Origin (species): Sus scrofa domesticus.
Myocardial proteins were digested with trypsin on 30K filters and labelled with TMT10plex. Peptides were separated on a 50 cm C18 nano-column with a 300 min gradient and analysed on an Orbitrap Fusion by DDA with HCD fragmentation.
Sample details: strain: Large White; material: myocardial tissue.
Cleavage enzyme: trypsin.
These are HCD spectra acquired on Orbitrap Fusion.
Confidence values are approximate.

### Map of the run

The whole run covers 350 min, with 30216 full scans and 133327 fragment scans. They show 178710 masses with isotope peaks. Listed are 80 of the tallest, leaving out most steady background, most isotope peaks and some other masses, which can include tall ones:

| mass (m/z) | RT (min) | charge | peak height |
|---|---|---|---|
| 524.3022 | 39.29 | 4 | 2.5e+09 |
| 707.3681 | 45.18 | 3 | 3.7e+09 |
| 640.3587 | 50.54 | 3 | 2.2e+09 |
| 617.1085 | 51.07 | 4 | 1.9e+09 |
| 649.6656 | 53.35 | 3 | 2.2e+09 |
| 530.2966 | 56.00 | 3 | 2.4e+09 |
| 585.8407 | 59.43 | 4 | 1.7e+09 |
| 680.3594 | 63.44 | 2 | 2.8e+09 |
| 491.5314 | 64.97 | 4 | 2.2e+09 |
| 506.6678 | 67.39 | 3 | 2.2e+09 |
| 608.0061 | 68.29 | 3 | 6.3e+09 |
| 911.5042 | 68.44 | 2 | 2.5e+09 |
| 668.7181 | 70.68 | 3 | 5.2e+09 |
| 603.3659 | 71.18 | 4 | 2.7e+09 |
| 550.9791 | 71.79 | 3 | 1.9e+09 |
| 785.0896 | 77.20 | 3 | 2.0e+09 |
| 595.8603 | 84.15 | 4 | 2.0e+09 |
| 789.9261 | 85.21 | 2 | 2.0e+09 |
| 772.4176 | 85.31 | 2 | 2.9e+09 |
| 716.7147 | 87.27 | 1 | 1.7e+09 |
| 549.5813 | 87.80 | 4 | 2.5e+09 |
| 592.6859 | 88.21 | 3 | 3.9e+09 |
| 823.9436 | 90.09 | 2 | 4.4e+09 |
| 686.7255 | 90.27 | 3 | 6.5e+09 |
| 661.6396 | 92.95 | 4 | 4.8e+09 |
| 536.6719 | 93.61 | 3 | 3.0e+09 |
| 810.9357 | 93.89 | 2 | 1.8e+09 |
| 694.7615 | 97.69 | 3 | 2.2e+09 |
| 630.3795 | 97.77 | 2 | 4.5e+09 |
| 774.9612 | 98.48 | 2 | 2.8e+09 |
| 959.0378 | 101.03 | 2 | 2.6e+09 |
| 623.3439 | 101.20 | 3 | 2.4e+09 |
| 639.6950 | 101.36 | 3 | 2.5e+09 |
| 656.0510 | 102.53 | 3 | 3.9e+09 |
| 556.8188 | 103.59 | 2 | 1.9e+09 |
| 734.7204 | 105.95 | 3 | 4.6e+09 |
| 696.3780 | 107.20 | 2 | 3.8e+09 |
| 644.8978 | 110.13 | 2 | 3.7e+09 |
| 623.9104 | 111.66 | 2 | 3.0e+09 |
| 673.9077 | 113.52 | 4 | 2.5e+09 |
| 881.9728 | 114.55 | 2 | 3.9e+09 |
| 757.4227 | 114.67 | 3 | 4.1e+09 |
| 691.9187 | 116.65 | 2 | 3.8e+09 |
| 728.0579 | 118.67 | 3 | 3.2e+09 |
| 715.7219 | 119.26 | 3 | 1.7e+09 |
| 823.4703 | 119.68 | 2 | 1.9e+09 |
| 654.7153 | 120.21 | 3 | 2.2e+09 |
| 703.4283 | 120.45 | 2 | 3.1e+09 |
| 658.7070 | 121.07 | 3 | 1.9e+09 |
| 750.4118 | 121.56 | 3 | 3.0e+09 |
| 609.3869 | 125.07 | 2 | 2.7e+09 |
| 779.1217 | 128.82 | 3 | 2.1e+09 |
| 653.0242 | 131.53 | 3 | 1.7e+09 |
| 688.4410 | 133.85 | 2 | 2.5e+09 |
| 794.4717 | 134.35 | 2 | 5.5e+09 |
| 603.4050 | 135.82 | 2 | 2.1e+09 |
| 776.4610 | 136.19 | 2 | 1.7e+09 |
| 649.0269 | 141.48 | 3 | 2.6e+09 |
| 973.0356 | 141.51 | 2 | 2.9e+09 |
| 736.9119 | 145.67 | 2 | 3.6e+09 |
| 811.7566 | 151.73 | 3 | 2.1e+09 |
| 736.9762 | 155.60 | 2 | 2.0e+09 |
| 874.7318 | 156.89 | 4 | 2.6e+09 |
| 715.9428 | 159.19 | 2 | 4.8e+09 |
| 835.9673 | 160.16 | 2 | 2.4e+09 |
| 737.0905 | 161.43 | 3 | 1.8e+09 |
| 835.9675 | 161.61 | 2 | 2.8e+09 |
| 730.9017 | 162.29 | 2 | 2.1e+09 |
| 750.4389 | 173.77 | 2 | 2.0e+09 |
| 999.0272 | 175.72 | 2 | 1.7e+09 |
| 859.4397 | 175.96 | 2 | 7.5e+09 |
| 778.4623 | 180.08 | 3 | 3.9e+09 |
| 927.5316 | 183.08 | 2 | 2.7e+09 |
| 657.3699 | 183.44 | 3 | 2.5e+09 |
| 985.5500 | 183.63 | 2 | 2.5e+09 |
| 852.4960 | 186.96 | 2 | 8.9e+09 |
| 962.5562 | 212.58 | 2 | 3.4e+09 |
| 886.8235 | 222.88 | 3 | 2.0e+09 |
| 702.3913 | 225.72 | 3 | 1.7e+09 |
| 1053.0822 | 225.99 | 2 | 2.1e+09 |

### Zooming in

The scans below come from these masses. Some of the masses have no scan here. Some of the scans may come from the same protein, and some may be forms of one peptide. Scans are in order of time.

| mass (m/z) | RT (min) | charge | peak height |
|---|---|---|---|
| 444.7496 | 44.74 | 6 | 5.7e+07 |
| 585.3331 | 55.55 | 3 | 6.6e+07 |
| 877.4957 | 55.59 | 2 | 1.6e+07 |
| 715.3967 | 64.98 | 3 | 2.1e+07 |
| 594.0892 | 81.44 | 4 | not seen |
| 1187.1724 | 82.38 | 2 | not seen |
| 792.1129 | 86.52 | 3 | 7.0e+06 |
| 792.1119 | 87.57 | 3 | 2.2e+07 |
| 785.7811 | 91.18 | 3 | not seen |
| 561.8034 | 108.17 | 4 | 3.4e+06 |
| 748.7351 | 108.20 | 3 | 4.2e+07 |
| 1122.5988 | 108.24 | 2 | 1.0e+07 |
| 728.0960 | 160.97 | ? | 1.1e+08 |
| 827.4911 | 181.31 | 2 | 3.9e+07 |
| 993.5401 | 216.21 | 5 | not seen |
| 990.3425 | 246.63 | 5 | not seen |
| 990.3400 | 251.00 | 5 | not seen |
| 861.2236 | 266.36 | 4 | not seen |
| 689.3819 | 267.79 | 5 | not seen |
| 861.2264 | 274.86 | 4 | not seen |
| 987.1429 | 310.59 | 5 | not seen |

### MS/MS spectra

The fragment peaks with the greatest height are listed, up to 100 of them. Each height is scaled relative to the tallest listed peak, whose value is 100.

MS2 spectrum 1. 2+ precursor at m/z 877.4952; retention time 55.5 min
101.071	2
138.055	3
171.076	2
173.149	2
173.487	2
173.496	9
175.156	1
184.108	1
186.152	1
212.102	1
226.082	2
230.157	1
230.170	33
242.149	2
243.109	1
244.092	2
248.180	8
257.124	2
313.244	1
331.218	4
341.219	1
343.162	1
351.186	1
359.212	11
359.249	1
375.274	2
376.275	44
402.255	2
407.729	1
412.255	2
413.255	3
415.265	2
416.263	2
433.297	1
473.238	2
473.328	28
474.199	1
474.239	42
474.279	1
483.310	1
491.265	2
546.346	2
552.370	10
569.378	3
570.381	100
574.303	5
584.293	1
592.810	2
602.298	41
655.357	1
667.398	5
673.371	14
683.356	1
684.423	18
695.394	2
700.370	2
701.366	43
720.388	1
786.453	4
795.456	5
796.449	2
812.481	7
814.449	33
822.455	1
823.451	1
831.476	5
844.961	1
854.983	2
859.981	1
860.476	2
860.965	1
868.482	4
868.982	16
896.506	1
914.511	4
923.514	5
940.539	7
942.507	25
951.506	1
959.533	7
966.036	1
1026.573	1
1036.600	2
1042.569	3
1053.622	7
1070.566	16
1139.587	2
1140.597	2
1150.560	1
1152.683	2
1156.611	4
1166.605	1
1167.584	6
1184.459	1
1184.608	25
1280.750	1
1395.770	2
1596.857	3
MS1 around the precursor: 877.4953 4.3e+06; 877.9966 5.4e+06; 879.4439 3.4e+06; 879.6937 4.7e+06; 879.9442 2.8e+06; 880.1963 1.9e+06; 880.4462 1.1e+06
Peptide: (+229.16)-EDQVLQQNPPK(+229.16) (confidence 0.99)
Peaks accounted for:
  101.071 imm(Q)
  184.108 int NP-CO
  212.102 int NP
  230.170 whole tag
  242.149 int LQ
  243.109 int QN
  244.092 int DQ
  257.124 int QQ
  331.218 a_1
  341.219 int QVL
  343.162 int DQV
  359.212 b_1
  359.249 y_1-NH3
  376.275 y_1
  473.328 y_2
  474.239 b_2
  552.370 y_3-H2O
  570.381 y_3
  574.303 a_3
  602.298 b_3
  667.398 y_4-NH3
  673.371 a_4
  683.356 b_4-H2O
  684.423 y_4
  701.366 b_4
  786.453 a_5
  795.456 y_5-NH3
  812.481 y_5
  814.449 b_5
  868.482 prec-H2O++
  868.982 prec-NH3++
  914.511 a_6
  923.514 y_6-NH3
  940.539 y_6
  942.507 b_6
  1036.600 y_7-NH3
  1042.569 a_7
  1053.622 y_7
  1070.566 b_7
  1152.683 y_8
  1156.611 a_8
  1166.605 b_8-H2O
  1167.584 b_8-NH3
  1184.608 b_8
  1280.750 y_9
  1395.770 y_10

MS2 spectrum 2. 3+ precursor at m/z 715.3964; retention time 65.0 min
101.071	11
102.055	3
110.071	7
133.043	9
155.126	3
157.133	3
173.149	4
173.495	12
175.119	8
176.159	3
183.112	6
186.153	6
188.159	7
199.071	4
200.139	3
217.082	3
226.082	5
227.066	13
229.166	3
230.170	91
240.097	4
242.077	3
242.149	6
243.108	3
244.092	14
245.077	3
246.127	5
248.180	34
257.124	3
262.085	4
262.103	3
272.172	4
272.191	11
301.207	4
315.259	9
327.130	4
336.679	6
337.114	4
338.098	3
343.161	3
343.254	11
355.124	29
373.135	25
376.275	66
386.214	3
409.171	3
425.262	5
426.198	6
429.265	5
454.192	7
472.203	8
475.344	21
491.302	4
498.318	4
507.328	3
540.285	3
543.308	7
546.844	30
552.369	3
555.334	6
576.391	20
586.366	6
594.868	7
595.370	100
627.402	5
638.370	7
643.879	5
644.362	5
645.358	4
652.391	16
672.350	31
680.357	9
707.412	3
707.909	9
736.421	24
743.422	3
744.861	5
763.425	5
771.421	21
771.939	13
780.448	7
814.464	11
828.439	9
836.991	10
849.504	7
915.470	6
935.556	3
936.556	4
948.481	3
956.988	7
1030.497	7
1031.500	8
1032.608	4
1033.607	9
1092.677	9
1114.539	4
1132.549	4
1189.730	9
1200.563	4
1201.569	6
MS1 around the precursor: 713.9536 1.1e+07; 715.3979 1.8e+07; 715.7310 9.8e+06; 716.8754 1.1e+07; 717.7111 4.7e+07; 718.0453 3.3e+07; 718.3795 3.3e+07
Peptide: EDQVLQQNPPK(+229.16)FDK(+229.16) (confidence 0.99)
Peaks accounted for:
  101.071 imm(Q)
  102.055 a_1
  217.082 a_2
  227.066 b_2-H2O
  230.170 whole tag
  245.077 b_2
  343.161 int DQV
  355.124 b_3-H2O
  373.135 b_3
  376.275 y_1
  454.192 b_4-H2O
  472.203 b_4
  491.302 y_2
  498.318 y_4++
  546.844 y_5++
  552.369 int PPK(+229.16)
  586.366 y_6-H2O++
  595.370 y_6++
  638.370 y_3
  643.879 y_7-NH3++
  652.391 y_7++
  707.412 y_8-H2O++
  707.909 y_8-NH3++
  771.939 y_9-NH3++
  780.448 y_9++
  814.464 int PPK(+229.16)FD
  836.991 y_10++
  1092.677 y_5
  1189.730 y_6

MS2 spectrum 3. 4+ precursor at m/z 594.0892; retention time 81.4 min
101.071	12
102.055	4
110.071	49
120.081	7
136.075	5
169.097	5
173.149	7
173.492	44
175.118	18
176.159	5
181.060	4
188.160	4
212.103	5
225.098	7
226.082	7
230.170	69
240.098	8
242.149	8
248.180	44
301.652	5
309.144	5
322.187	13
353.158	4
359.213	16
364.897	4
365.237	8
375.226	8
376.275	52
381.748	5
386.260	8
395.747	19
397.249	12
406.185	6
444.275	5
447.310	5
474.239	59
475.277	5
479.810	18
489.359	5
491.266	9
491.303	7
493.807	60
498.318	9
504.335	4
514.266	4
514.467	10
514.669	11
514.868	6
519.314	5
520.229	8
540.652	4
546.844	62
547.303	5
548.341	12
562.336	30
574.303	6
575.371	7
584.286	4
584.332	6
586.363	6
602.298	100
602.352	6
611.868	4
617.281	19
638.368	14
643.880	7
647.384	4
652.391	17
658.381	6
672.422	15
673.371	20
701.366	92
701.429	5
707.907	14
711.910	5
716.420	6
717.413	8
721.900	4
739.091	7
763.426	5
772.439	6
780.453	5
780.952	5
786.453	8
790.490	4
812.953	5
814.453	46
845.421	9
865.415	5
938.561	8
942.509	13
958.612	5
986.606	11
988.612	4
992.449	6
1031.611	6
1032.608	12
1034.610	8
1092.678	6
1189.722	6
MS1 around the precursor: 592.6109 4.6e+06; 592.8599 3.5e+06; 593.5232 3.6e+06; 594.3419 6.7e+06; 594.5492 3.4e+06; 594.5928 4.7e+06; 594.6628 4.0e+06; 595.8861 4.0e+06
Against scan 2, this peptide measures about 229.16 Da heavier. Recurring here: that scan's y_1, y_2, y_3, y_4++, y_5, y_5++, y_7++ and y_9++. Shifted by that mass: scan 2's b_2 to 474.239, b_3 to 602.298, b_4 to 701.366.
Peptide: (+229.16)-EDQVLQQNPPK(+229.16)FDK(+229.16) (confidence 0.99)
Peaks accounted for:
  101.071 imm(Q)
  102.055 imm(E)
  120.081 imm(F)
  212.103 int NP
  230.170 whole tag
  242.149 int LQ
  359.213 b_1
  364.897 y_5+++
  376.275 y_1
  397.249 y_6+++
  474.239 b_2
  491.303 y_2
  498.318 y_4++
  546.844 y_5++
  574.303 a_3
  584.286 b_3-H2O
  586.363 y_6-H2O++
  602.298 b_3
  638.368 y_3
  643.880 y_7-NH3++
  652.391 y_7++
  673.371 a_4
  701.366 b_4
  707.907 y_8-NH3++
  716.420 y_8++
  717.413 int PK(+229.16)FD
  780.453 y_9++
  780.952 y_9++ 13C
  786.453 a_5
  814.453 b_5
  942.509 b_6
  1092.678 y_5

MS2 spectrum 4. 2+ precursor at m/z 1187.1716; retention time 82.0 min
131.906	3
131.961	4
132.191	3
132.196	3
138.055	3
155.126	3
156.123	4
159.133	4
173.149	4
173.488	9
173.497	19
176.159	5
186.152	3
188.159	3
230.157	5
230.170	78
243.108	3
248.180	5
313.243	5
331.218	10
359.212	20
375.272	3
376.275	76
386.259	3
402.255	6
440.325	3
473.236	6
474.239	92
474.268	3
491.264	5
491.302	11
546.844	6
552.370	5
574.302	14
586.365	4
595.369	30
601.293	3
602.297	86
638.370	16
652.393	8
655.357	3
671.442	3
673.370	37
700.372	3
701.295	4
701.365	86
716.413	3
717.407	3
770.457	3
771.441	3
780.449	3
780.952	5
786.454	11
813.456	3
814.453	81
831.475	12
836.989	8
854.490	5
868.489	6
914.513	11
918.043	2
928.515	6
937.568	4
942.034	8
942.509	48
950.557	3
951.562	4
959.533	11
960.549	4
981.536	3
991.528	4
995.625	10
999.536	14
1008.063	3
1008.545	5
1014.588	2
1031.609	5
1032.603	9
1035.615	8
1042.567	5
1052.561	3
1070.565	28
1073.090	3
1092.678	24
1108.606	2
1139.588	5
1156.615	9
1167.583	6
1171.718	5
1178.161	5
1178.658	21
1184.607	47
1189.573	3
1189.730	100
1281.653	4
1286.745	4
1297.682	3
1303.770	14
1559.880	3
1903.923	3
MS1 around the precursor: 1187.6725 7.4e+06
Same neutral mass as scan 3, at another charge. Shared peaks include scan 3's b_6, y_1, y_2, y_3, y_5, y_7++, y_8++ and y_9++.
Peptide: (+229.16)-EDQVLQQNPPK(+229.16)FDK(+229.16) (confidence 0.99)
Peaks accounted for:
  230.170 whole tag
  243.108 int QN
  331.218 a_1
  359.212 b_1
  376.275 y_1
  474.239 b_2
  491.302 y_2
  552.370 int PPK(+229.16)
  574.302 a_3
  602.297 b_3
  638.370 y_3
  652.393 y_7++
  673.370 a_4
  701.365 b_4
  716.413 y_8++
  717.407 int PK(+229.16)FD
  771.441 y_9-H2O++
  780.449 y_9++
  780.952 y_9++ 13C
  786.454 a_5
  814.453 b_5
  836.989 y_10++
  868.489 b_11++
  914.513 a_6
  942.509 b_6
  950.557 y_12++
  995.625 y_4
  999.536 b_13++
  1008.063 y_13++
  1042.567 a_7
  1052.561 b_7-H2O
  1070.565 b_7
  1092.678 y_5
  1156.615 a_8
  1167.583 b_8-NH3
  1171.718 y_6-H2O
  1178.161 prec-H2O++
  1178.658 prec-NH3++
  1184.607 b_8
  1189.730 y_6
  1281.653 b_9
  1286.745 y_7-NH3
  1303.770 y_7
  1559.880 y_9

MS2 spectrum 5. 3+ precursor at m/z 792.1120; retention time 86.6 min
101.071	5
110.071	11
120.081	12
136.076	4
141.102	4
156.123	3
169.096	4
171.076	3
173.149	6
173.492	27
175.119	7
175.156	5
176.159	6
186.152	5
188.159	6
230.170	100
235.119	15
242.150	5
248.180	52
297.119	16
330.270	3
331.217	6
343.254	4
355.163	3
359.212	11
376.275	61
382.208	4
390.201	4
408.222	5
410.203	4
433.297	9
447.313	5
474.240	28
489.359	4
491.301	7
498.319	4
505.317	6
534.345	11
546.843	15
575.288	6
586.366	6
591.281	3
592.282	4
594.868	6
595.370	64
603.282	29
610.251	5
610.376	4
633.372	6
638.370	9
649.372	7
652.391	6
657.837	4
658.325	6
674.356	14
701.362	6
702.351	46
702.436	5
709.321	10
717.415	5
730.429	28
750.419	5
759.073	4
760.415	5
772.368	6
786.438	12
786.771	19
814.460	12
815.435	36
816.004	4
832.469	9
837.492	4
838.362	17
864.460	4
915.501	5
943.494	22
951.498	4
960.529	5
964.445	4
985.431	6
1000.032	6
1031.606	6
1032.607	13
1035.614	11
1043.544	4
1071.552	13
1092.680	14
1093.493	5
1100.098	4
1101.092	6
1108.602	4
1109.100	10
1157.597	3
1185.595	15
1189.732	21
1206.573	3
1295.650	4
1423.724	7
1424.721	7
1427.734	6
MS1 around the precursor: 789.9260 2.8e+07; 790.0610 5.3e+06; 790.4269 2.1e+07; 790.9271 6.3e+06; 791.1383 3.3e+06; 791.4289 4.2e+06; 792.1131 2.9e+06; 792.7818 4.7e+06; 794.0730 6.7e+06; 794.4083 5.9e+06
Relative to scan 4, this peptide measures about 0.99 Da heavier. The peaks in common include scan 4's b_1, b_2, y_1, y_2, y_3, y_5, y_6 and y_7++. Shifted by that mass: that scan's b_3 to 603.282, b_4 to 702.351, b_5 to 815.435, b_6 to 943.494, b_7 to 1071.552.
Peptide: (+229.16)-EDQ(+0.98)VLQQNPPK(+229.16)FDK(+229.16) (confidence 0.99)
Peaks accounted for:
  101.071 imm(Q)
  120.081 imm(F)
  230.170 whole tag
  242.150 int LQ
  331.217 a_1
  359.212 b_1
  376.275 y_1
  474.240 b_2
  491.301 y_2
  498.319 y_4++
  546.843 y_5++
  575.288 a_3
  586.366 y_6-H2O++
  595.370 y_6++
  603.282 b_3
  638.370 y_3
  652.391 y_7++
  674.356 a_4
  702.351 b_4
  717.415 int PK(+229.16)FD
  786.438 prec-NH3+++
  786.771 prec-NH3+++ 13C
  814.460 int PPK(+229.16)FD
  815.435 b_5
  915.501 a_6
  943.494 b_6
  1000.032 b_13++
  1071.552 b_7
  1092.680 y_5
  1157.597 a_8
  1185.595 b_8
  1189.732 y_6

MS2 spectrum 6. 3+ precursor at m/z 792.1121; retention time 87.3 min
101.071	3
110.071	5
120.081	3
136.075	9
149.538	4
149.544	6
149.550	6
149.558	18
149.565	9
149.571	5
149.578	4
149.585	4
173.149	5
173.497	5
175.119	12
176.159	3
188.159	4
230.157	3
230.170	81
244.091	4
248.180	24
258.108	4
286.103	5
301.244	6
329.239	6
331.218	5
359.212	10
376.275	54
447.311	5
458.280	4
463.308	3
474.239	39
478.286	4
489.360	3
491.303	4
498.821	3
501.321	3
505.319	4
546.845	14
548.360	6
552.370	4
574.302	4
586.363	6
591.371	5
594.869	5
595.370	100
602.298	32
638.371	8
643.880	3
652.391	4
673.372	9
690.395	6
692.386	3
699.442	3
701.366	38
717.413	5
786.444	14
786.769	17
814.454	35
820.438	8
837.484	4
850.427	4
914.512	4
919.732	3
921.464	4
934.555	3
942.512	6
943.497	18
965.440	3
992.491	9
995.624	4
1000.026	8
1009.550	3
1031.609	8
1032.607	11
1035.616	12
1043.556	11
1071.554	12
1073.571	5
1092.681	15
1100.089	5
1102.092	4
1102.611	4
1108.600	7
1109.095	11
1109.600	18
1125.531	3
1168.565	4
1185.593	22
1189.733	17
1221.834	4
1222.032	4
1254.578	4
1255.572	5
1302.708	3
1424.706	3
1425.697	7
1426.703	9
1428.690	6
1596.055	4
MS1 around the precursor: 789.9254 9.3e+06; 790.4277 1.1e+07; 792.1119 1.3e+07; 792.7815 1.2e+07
The same precursor as scan 5. A modification may sit on another residue here, which would move the fragments between the two sites. Shared peaks include scan 5's y_1, y_2, y_3, y_5, y_5++, y_6, y_6++ and y_7++.
Peptide: (+229.16)-EDQVLQ(+0.98)QNPPK(+229.16)FDK(+229.16) (confidence 0.70); alternatively (+229.16)-EDQVLQQ(+0.98)NPPK(+229.16)FDK(+229.16) (confidence 0.25)
Peaks accounted for, taking the likeliest candidate:
  101.071 imm(Q)
  120.081 imm(F)
  230.170 whole tag
  244.091 int DQ
  258.108 int Q(+0.98)Q
  331.218 a_1
  359.212 b_1
  376.275 y_1
  474.239 b_2
  491.303 y_2
  546.845 y_5++
  552.370 int PPK(+229.16)
  574.302 a_3
  586.363 y_6-H2O++
  595.370 y_6++
  602.298 b_3
  638.371 y_3
  643.880 y_7-NH3++
  652.391 y_7++
  673.372 a_4
  699.442 int PPK(+229.16)F
  701.366 b_4
  717.413 int PK(+229.16)FD
  786.444 prec-NH3+++
  814.454 b_5
  837.484 y_10++
  942.512 b_12++
  943.497 b_6
  995.624 y_4
  1000.026 b_13++
  1043.556 a_7
  1071.554 b_7
  1092.681 y_5
  1168.565 b_8-NH3
  1185.593 b_8
  1189.733 y_6

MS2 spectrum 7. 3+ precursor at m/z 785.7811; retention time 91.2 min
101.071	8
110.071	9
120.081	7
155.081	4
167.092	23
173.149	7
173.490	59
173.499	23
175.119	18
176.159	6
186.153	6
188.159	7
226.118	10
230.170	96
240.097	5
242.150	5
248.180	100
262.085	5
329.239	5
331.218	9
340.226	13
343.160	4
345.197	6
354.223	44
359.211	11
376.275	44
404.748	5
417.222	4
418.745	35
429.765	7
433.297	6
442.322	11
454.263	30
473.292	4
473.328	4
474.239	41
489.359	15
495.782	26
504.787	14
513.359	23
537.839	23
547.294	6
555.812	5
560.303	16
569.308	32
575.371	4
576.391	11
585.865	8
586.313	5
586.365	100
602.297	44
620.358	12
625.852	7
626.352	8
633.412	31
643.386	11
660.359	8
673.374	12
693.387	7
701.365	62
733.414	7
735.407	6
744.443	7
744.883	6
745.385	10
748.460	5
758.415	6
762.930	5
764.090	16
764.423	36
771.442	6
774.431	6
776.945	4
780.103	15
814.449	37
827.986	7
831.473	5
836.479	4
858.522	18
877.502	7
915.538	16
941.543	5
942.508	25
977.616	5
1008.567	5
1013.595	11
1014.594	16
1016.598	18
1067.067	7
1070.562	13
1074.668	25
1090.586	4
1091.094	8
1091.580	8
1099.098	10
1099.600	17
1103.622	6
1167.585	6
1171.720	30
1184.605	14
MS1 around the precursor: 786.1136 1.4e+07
Relative to scan 3, this peptide measures about 18.01 Da lighter. The peaks in common include scan 3's b_1, b_2, b_3, b_4, b_5, b_6 and y_1. Shifted by that mass, divided by the ion's charge: that scan's y_2 to 473.292, y_3 to 620.358, y_5 to 1074.668, y_5++ to 537.839, y_7++ to 643.386.
Peptide: (+229.16)-EDQVLQQNPPK(+229.16)FD(-18.01)K(+229.16) (confidence 0.90)
Peaks accounted for:
  101.071 imm(Q)
  120.081 imm(F)
  230.170 whole tag
  331.218 a_1
  343.160 int DQV
  359.211 b_1
  376.275 y_1
  473.292 y_2
  474.239 b_2
  537.839 y_5++
  586.365 y_6++
  602.297 b_3
  620.358 y_3
  643.386 y_7++
  673.374 a_4
  701.365 b_4
  762.930 y_9-NH3++
  771.442 y_9++
  780.103 prec-NH3+++
  814.449 b_5
  827.986 y_10++
  941.543 y_12++
  942.508 b_6
  977.616 y_4
  1070.562 b_7
  1074.668 y_5
  1167.585 b_8-NH3
  1171.720 y_6
  1184.605 b_8

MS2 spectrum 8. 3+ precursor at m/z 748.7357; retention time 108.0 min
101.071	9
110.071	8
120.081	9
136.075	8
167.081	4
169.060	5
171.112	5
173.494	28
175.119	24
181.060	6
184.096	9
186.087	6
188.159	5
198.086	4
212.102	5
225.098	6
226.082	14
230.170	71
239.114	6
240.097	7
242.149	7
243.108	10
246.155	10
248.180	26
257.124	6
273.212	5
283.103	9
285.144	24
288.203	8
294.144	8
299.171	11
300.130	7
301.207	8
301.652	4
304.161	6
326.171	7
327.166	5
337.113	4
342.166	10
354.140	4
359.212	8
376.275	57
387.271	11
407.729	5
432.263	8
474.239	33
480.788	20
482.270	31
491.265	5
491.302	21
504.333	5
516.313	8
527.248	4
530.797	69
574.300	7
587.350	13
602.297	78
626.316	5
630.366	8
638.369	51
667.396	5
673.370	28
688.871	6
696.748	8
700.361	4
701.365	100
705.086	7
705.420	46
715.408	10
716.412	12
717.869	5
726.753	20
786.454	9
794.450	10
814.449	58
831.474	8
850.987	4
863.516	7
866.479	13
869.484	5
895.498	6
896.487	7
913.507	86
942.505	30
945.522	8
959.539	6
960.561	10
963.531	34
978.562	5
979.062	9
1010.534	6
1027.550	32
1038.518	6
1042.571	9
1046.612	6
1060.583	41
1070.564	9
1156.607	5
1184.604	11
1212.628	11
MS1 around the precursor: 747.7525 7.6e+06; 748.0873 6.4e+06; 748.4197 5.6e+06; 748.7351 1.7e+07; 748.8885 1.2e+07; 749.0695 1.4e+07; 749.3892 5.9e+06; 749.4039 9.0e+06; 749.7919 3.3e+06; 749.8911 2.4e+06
Compared with scan 2, this peptide measures about 100.02 Da heavier. Shared peaks include scan 2's y_1, y_2 and y_3.
Peptide: (+229.16)-EDQVLQQNPPK(+100.02)FDK(+229.16) (confidence 0.90)
Peaks accounted for:
  101.071 imm(Q)
  120.081 imm(F)
  212.102 int NP
  230.170 whole tag
  242.149 int LQ
  243.108 int QN
  246.155 y_2++
  257.124 int QQ
  326.171 int PK(+100.02)
  359.212 b_1
  376.275 y_1
  474.239 b_2
  482.270 y_5++
  491.302 y_2
  530.797 y_6++
  574.300 a_3
  602.297 b_3
  638.369 y_3
  673.370 a_4
  701.365 b_4
  786.454 a_5
  814.449 b_5
  866.479 y_4
  942.505 b_6
  945.522 y_5-H2O
  963.531 y_5
  1042.571 y_6-H2O
  1060.583 y_6
  1070.564 b_7
  1156.607 y_7-H2O
  1184.604 b_8

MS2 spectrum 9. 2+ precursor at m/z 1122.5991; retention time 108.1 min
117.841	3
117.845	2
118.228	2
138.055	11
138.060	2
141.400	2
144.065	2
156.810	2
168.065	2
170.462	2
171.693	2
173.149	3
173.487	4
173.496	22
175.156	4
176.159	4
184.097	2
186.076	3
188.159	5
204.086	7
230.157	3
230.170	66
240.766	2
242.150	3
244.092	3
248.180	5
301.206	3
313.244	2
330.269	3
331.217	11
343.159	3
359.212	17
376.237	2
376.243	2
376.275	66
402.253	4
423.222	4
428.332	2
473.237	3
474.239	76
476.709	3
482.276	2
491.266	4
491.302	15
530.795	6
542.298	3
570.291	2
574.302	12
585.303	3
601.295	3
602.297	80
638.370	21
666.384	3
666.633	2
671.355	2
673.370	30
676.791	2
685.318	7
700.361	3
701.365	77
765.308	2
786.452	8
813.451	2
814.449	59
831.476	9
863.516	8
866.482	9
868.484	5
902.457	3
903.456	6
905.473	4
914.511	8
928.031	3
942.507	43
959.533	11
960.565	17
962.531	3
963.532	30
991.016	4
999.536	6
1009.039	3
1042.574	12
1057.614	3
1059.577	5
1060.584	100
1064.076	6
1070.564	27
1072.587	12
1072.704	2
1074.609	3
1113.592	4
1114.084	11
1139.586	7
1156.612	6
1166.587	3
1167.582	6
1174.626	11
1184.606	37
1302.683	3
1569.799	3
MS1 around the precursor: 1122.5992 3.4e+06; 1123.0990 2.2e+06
Same neutral mass as scan 8, at another charge and at about the same time. Shared peaks include scan 8's b_7, b_8, y_1, y_2, y_3, y_4, y_5 and y_6.
Peptide: (+229.16)-EDQVLQQNPPK(+100.02)FDK(+229.16) (confidence 0.90)
Peaks accounted for:
  230.170 whole tag
  242.150 int LQ
  244.092 int DQ
  331.217 a_1
  343.159 int DQV
  359.212 b_1
  376.275 y_1
  423.222 int PPK(+100.02)
  473.237 int PK(+100.02)F
  474.239 b_2
  491.302 y_2
  570.291 int PPK(+100.02)F
  574.302 a_3
  602.297 b_3
  638.370 y_3
  673.370 a_4
  685.318 int PPK(+100.02)FD
  701.365 b_4
  786.452 a_5
  814.449 b_5
  866.482 y_4
  914.511 a_6
  942.507 b_6
  963.532 y_5
  1042.574 y_6-H2O
  1060.584 y_6
  1070.564 b_7
  1113.592 prec-H2O++
  1114.084 prec-NH3++
  1156.612 y_7-H2O
  1167.582 b_8-NH3
  1174.626 y_7
  1184.606 b_8
  1302.683 y_8

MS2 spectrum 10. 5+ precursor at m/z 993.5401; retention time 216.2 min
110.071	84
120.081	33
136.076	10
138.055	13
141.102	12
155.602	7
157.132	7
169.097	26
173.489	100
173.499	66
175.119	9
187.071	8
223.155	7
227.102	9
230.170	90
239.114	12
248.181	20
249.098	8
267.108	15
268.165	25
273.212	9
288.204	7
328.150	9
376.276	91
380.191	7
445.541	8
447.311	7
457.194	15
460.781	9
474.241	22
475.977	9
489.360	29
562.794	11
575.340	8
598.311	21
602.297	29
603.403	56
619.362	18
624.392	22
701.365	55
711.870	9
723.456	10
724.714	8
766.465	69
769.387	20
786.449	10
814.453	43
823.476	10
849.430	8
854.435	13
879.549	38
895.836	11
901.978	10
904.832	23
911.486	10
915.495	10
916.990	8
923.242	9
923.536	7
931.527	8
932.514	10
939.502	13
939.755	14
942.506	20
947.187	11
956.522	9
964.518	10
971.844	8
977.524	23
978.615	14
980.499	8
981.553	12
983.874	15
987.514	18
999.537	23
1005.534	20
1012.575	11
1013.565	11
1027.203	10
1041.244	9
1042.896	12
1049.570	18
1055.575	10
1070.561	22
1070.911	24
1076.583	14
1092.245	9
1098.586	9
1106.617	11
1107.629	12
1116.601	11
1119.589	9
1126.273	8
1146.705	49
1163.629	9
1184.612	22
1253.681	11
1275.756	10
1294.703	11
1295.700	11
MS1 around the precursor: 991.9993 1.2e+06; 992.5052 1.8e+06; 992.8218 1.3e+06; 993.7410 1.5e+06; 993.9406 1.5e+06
Against scan 4, the neutral mass is about 2590.34 Da heavier. Recurring here: that scan's b_3, b_4, b_5, b_6, b_7, b_8, b_13++ and y_1.
Peptide: (+229.16)-EDQVLQQNPPK(+229.16)FDK(+229.16)IEDM(+15.99)AM(+15.99)LTFLHEPAVLYNLK(+229.16) (confidence 0.98)
Peaks accounted for:
  110.071 imm(H)
  120.081 imm(F)
  136.076 imm(Y)
  141.102 int PA-CO
  169.097 int PA
  227.102 int EP
  230.170 whole tag
  239.114 int HE-CO
  249.098 int HE-H2O
  267.108 int HE
  268.165 int PAV
  376.276 y_1
  380.191 int LHE
  474.241 b_2
  489.360 y_2
  602.297 b_3
  603.403 y_3
  701.365 b_4
  766.465 y_4
  814.453 b_5
  823.476 b_15+++
  879.549 y_5
  904.832 b_17+++
  942.506 b_6
  977.524 b_19+++
  978.615 y_6
  999.537 b_13++
  1070.561 b_7
  1146.705 y_8
  1184.612 b_8
  1275.756 y_9

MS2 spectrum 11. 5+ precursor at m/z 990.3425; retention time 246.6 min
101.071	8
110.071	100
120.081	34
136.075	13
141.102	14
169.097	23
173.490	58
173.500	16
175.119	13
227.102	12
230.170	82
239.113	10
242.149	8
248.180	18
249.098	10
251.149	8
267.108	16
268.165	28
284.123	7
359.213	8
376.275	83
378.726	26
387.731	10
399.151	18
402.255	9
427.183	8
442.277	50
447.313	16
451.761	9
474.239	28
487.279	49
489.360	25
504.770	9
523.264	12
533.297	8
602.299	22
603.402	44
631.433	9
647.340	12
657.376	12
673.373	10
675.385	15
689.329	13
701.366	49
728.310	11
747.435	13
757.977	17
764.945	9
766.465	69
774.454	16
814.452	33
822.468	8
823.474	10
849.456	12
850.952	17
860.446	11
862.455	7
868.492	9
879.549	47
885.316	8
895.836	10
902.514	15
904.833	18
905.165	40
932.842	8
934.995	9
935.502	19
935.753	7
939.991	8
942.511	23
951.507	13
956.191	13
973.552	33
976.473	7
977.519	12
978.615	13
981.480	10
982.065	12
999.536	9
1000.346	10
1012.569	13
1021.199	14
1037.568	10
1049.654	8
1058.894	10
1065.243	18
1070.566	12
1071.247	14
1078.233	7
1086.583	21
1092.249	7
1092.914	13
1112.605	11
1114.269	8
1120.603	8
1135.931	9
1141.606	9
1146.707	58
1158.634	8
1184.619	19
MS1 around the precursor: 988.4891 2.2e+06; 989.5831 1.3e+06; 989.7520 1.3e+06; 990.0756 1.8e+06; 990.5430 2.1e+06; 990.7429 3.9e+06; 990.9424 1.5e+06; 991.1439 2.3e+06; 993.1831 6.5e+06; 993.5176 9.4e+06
Relative to scan 10, this peptide measures about 15.99 Da lighter. Shared peaks include scan 10's b_19+++, y_1, y_2, y_3, y_4, y_5, y_6 and y_8.
Peptide: (+229.16)-EDQVLQQNPPK(+229.16)FDK(+229.16)IEDM(+15.99)AMLTFLHEPAVLYNLK(+229.16) (confidence 0.50); alternatively (+229.16)-EDQVLQQNPPK(+229.16)FDK(+229.16)IEDMAM(+15.99)LTFLHEPAVLYNLK(+229.16) (confidence 0.45)
Peaks accounted for, taking the likeliest candidate:
  101.071 imm(Q)
  110.071 imm(H)
  120.081 imm(F)
  136.075 imm(Y)
  141.102 int PA-CO
  169.097 int PA
  227.102 int EP
  230.170 whole tag
  239.113 int HE-CO
  242.149 int LQ
  249.098 int HE-H2O
  251.149 int LH
  267.108 int HE
  268.165 int PAV
  359.213 b_1
  376.275 y_1
  474.239 b_2
  489.360 y_2
  602.299 b_3
  603.402 y_3
  673.373 a_4
  701.366 b_4
  766.465 y_4
  814.452 b_5
  823.474 b_15+++
  868.492 b_11++
  879.549 y_5
  904.833 b_17+++
  905.165 b_17+++ 13C
  942.511 b_6
  977.519 b_19+++
  978.615 y_6
  999.536 b_13++
  1021.199 b_20+++
  1049.654 y_7
  1058.894 b_21+++
  1070.566 b_7
  1141.606 b_23+++
  1146.707 y_8
  1184.619 b_8

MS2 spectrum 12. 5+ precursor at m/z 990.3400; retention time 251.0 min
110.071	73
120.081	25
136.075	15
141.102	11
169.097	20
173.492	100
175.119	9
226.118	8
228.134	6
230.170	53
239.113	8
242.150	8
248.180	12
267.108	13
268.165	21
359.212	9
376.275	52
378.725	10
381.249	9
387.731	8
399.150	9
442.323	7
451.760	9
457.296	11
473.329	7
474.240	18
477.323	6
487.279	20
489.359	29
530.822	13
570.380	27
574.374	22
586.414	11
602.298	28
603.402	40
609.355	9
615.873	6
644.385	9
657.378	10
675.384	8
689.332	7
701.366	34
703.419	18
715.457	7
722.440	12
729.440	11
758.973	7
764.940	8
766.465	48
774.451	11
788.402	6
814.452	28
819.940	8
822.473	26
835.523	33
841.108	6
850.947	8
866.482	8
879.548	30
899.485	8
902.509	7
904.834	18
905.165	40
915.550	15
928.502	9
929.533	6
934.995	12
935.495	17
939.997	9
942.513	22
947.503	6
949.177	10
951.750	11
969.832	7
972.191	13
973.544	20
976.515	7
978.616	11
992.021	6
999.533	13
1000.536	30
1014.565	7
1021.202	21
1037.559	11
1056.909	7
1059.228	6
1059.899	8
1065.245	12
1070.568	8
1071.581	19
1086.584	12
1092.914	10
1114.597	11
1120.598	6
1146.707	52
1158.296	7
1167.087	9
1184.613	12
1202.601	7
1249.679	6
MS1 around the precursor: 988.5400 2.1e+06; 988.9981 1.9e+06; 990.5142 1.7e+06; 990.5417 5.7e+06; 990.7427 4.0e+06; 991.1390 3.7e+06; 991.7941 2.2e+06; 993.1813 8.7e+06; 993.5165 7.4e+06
Against scan 10, the neutral mass is about 16.00 Da lighter. Shared peaks include that scan's b_17+++, y_1, y_2, y_3, y_4, y_5, y_6 and y_8.
Peptide: (+229.16)-EDQVLQQNPPK(+229.16)FDK(+229.16)IEDM(+15.99)AMLTFLHEPAVLYNLK(+229.16) (confidence 0.50); alternatively (+229.16)-EDQVLQQNPPK(+229.16)FDK(+229.16)IEDMAM(+15.99)LTFLHEPAVLYNLK(+229.16) (confidence 0.50)
Peaks accounted for, taking the likeliest candidate:
  110.071 imm(H)
  120.081 imm(F)
  136.075 imm(Y)
  230.170 whole tag
  268.165 int PAV
  359.212 b_1
  376.275 y_1
  381.249 int PAVL
  474.240 b_2
  489.359 y_2
  602.298 b_3
  603.402 y_3
  701.366 b_4
  766.465 y_4
  814.452 b_5
  866.482 b_16+++
  879.548 y_5
  904.834 b_17+++
  905.165 b_17+++ 13C
  942.513 b_6
  978.616 y_6
  999.533 b_13++
  1021.202 b_20+++
  1070.568 b_7
  1071.581 y_23+++
  1146.707 y_8
  1184.613 b_8

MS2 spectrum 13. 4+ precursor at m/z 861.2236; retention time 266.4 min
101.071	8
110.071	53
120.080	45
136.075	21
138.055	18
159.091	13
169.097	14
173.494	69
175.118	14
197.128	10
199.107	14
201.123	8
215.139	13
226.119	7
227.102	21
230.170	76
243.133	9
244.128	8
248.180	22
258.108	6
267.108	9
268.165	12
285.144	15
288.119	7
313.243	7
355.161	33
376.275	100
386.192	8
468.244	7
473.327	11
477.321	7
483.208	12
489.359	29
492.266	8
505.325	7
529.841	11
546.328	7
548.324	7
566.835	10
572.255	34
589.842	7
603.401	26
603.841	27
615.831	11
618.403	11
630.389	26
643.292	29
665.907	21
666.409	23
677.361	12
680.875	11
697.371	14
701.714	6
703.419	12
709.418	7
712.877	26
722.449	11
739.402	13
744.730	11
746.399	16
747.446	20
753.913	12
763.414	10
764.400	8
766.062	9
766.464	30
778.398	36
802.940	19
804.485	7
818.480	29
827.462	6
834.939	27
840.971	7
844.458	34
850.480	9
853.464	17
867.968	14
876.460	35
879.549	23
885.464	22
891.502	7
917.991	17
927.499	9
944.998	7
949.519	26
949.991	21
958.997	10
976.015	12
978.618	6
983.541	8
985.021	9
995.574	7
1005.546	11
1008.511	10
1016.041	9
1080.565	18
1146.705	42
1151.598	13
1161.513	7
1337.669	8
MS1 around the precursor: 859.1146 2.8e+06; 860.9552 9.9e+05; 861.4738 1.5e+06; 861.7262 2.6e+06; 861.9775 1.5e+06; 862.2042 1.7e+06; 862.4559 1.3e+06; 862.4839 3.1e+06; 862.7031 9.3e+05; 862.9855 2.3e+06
Against scan 10, this peptide measures about 1521.80 Da lighter. Recurring here: that scan's y_1, y_2, y_3, y_4, y_5, y_6 and y_8.
Peptide: (+229.16)-FDK(+229.16)IEDM(+15.99)AMLTFLHEPAVLYNLK(+229.16) (confidence 0.98)
Peaks accounted for:
  110.071 imm(H)
  120.080 imm(F)
  136.075 imm(Y)
  230.170 whole tag
  268.165 int PAV
  376.275 y_1
  489.359 y_2
  492.266 b_2
  546.328 b_5++
  603.401 y_3
  603.841 b_6++
  677.361 b_7++
  712.877 b_8++
  766.062 b_15+++
  766.464 y_4
  778.398 b_9++
  834.939 b_10++
  876.460 b_11-H2O++
  879.549 y_5
  885.464 b_11++
  949.991 b_12-H2O++
  958.997 b_12++
  978.618 y_6
  1146.705 y_8

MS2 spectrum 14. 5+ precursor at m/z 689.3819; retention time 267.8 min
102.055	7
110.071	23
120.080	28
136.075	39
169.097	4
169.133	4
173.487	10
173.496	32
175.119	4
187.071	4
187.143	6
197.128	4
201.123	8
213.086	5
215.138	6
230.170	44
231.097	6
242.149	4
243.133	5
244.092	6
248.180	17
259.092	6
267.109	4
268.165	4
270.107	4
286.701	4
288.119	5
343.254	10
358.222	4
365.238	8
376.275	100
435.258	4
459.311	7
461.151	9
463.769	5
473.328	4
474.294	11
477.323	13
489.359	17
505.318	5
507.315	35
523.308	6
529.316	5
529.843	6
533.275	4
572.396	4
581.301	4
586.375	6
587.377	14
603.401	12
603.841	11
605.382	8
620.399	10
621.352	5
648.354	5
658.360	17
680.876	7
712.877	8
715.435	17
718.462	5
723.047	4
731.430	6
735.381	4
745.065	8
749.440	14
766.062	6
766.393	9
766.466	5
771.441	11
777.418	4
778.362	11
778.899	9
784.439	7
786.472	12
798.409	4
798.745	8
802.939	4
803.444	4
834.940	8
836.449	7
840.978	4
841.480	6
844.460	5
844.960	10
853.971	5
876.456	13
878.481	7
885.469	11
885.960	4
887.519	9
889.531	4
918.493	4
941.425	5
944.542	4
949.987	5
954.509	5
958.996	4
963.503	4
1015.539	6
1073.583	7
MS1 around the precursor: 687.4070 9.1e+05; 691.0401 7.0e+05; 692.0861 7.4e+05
Peptide: (+229.16)-FDK(+229.16)IEDM(+15.99)AMLTFLHEPAVLYNLK(+229.16) at M+1 (confidence 0.90); alternatively (+229.16)-FDK(+229.16)IEDMAM(+15.99)LTFLHEPAVLYNLK(+229.16) at M+1 (confidence 0.05)
Peaks accounted for, taking the likeliest candidate:
  102.055 imm(E)
  110.071 imm(H)
  120.080 imm(F)
  136.075 imm(Y)
  230.170 whole tag
  268.165 int PAV
  376.275 y_1
  489.359 y_2
  586.375 y_3-NH3
  587.377 y_3-NH3 13C
  603.401 y_3
  603.841 b_6++
  712.877 b_8++
  723.047 b_14+++
  749.440 y_4-NH3
  766.062 b_15+++
  766.393 b_15+++ 13C
  766.466 y_4
  798.409 b_16+++
  798.745 b_16+++ 13C
  834.940 b_10++
  876.456 b_11-H2O++
  885.469 b_11++
  949.987 b_12-H2O++
  958.996 b_12++
  1015.539 b_13++

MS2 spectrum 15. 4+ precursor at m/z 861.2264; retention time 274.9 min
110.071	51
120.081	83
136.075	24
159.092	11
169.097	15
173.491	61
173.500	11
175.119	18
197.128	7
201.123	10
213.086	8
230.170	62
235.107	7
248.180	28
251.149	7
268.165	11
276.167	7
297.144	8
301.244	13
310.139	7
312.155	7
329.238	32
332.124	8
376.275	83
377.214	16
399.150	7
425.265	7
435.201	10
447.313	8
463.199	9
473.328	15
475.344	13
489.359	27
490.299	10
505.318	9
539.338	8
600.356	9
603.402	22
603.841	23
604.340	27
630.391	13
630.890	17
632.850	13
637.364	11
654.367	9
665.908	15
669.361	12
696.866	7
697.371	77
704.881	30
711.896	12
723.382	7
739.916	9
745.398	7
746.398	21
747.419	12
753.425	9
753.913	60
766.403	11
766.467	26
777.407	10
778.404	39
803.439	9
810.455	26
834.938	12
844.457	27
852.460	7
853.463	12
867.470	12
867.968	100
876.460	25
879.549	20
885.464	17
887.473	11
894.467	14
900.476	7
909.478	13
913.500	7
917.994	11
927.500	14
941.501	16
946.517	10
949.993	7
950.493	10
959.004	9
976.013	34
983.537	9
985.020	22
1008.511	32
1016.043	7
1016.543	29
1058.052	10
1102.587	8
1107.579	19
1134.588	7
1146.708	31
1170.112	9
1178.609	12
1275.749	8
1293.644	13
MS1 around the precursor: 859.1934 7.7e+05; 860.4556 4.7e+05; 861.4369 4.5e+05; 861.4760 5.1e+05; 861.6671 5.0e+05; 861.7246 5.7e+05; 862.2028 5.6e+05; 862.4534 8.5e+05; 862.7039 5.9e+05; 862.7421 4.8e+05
Same precursor as scan 13, but 8 min later. A modification may sit on another residue here, which would move the fragments between the two sites. The peaks in common include that scan's b_11++, b_12++, y_1, y_2, y_3, y_4, y_5 and y_8.
Peptide: (+229.16)-FDK(+229.16)IEDMAM(+15.99)LTFLHEPAVLYNLK(+229.16) (confidence 0.98)
Peaks accounted for:
  110.071 imm(H)
  120.081 imm(F)
  136.075 imm(Y)
  230.170 whole tag
  268.165 int PAV
  376.275 y_1
  425.265 b_3++
  435.201 int HEPA
  489.359 y_2
  603.402 y_3
  603.841 b_6++
  604.340 b_6++ 13C
  669.361 b_7++
  704.881 b_8++
  766.467 y_4
  778.404 b_9++
  834.938 b_10++
  876.460 b_11-H2O++
  879.549 y_5
  885.464 b_11++
  949.993 b_12-H2O++
  950.493 b_12-NH3++
  959.004 b_12++
  1146.708 y_8
  1275.749 y_9

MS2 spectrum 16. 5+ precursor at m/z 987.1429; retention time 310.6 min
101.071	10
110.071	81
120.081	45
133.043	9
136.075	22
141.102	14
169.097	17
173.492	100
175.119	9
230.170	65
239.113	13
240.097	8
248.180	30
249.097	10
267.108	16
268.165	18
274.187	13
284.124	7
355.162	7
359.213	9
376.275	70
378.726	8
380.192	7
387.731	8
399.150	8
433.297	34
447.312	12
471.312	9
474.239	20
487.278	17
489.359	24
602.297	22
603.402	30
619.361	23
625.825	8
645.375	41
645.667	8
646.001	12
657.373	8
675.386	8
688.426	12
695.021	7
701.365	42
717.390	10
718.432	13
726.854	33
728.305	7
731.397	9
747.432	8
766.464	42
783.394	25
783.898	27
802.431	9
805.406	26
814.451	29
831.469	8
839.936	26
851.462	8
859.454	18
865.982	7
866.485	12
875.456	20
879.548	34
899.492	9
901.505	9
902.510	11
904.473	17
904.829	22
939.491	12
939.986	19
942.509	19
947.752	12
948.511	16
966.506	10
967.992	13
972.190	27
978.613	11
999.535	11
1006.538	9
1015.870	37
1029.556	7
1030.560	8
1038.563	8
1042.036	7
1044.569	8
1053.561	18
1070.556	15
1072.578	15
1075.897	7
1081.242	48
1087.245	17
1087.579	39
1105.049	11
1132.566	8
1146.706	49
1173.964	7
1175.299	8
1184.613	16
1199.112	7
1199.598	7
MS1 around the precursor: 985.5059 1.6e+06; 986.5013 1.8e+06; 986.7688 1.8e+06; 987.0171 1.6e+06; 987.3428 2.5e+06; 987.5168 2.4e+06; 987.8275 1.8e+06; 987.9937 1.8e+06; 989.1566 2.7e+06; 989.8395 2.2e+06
Relative to scan 10, this peptide measures about 31.99 Da lighter. Recurring here: that scan's b_17+++, y_1, y_2, y_3, y_4, y_5, y_6 and y_8.
Peptide: (+229.16)-EDQVLQQNPPK(+229.16)FDK(+229.16)IEDMAMLTFLHEPAVLYNLK(+229.16) (confidence 0.99)
Peaks accounted for:
  101.071 imm(Q)
  110.071 imm(H)
  120.081 imm(F)
  136.075 imm(Y)
  230.170 whole tag
  268.165 int PAV
  359.213 b_1
  376.275 y_1
  380.192 int LHE
  474.239 b_2
  489.359 y_2
  602.297 b_3
  603.402 y_3
  701.365 b_4
  766.464 y_4
  814.451 b_5
  866.485 b_16+++
  879.548 y_5
  904.829 b_17+++
  942.509 b_6
  948.511 b_18+++
  972.190 b_19+++
  978.613 y_6
  999.535 b_13++
  1015.870 b_20+++
  1053.561 b_21+++
  1070.556 b_7
  1087.245 b_22+++
  1087.579 b_22+++ 13C
  1146.706 y_8
  1173.964 b_24+++
  1184.613 b_8

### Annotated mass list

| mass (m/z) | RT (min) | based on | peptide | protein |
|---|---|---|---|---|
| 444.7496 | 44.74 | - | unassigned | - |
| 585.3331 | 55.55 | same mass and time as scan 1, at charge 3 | (+229.16)-EDQVLQQNPPK(+229.16) | MYH7 |
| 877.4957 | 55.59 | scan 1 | (+229.16)-EDQVLQQNPPK(+229.16) | MYH7 |
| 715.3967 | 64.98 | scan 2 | EDQVLQQNPPK(+229.16)FDK(+229.16) | MYH7 |
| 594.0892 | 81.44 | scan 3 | (+229.16)-EDQVLQQNPPK(+229.16)FDK(+229.16) | MYH7 |
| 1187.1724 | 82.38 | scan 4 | (+229.16)-EDQVLQQNPPK(+229.16)FDK(+229.16) | MYH7 |
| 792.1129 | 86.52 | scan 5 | (+229.16)-EDQ(+0.98)VLQQNPPK(+229.16)FDK(+229.16) | MYH7 |
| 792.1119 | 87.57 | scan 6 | (+229.16)-EDQVLQ(+0.98)QNPPK(+229.16)FDK(+229.16) (site uncertain) | MYH7 |
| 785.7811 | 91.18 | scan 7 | (+229.16)-EDQVLQQNPPK(+229.16)FD(-18.01)K(+229.16) | MYH7 |
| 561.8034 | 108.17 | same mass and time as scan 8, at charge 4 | (+229.16)-EDQVLQQNPPK(+100.02)FDK(+229.16) | MYH7 |
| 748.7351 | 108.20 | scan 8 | (+229.16)-EDQVLQQNPPK(+100.02)FDK(+229.16) | MYH7 |
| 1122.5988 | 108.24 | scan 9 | (+229.16)-EDQVLQQNPPK(+100.02)FDK(+229.16) | MYH7 |
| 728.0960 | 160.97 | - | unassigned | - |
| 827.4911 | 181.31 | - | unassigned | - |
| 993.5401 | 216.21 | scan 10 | (+229.16)-EDQVLQQNPPK(+229.16)FDK(+229.16)IEDM(+15.99)AM(+15.99)LTFLHEPAVLYNLK(+229.16) | MYH7 |
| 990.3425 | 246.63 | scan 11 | (+229.16)-EDQVLQQNPPK(+229.16)FDK(+229.16)IEDM(+15.99)AMLTFLHEPAVLYNLK(+229.16) (site uncertain) | MYH7 |
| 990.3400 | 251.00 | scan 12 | (+229.16)-EDQVLQQNPPK(+229.16)FDK(+229.16)IEDM(+15.99)AMLTFLHEPAVLYNLK(+229.16) (site uncertain) | MYH7 |
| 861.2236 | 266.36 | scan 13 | (+229.16)-FDK(+229.16)IEDM(+15.99)AMLTFLHEPAVLYNLK(+229.16) | MYH7 |
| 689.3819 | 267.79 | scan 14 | (+229.16)-FDK(+229.16)IEDM(+15.99)AMLTFLHEPAVLYNLK(+229.16) at M+1 (site uncertain) | MYH7 |
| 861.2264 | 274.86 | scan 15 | (+229.16)-FDK(+229.16)IEDMAM(+15.99)LTFLHEPAVLYNLK(+229.16) | MYH7 |
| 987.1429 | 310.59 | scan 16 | (+229.16)-EDQVLQQNPPK(+229.16)FDK(+229.16)IEDMAMLTFLHEPAVLYNLK(+229.16) | MYH7 |

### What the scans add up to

- Scans 1, 2, 3, 4, 5, 6, 7, 8, 9, 10, 11, 12, 13, 14, 15 and 16: 4 peptides of Myosin-7 (MYH7, P79293). These scans cover residues 73-106 of its 1935 residues.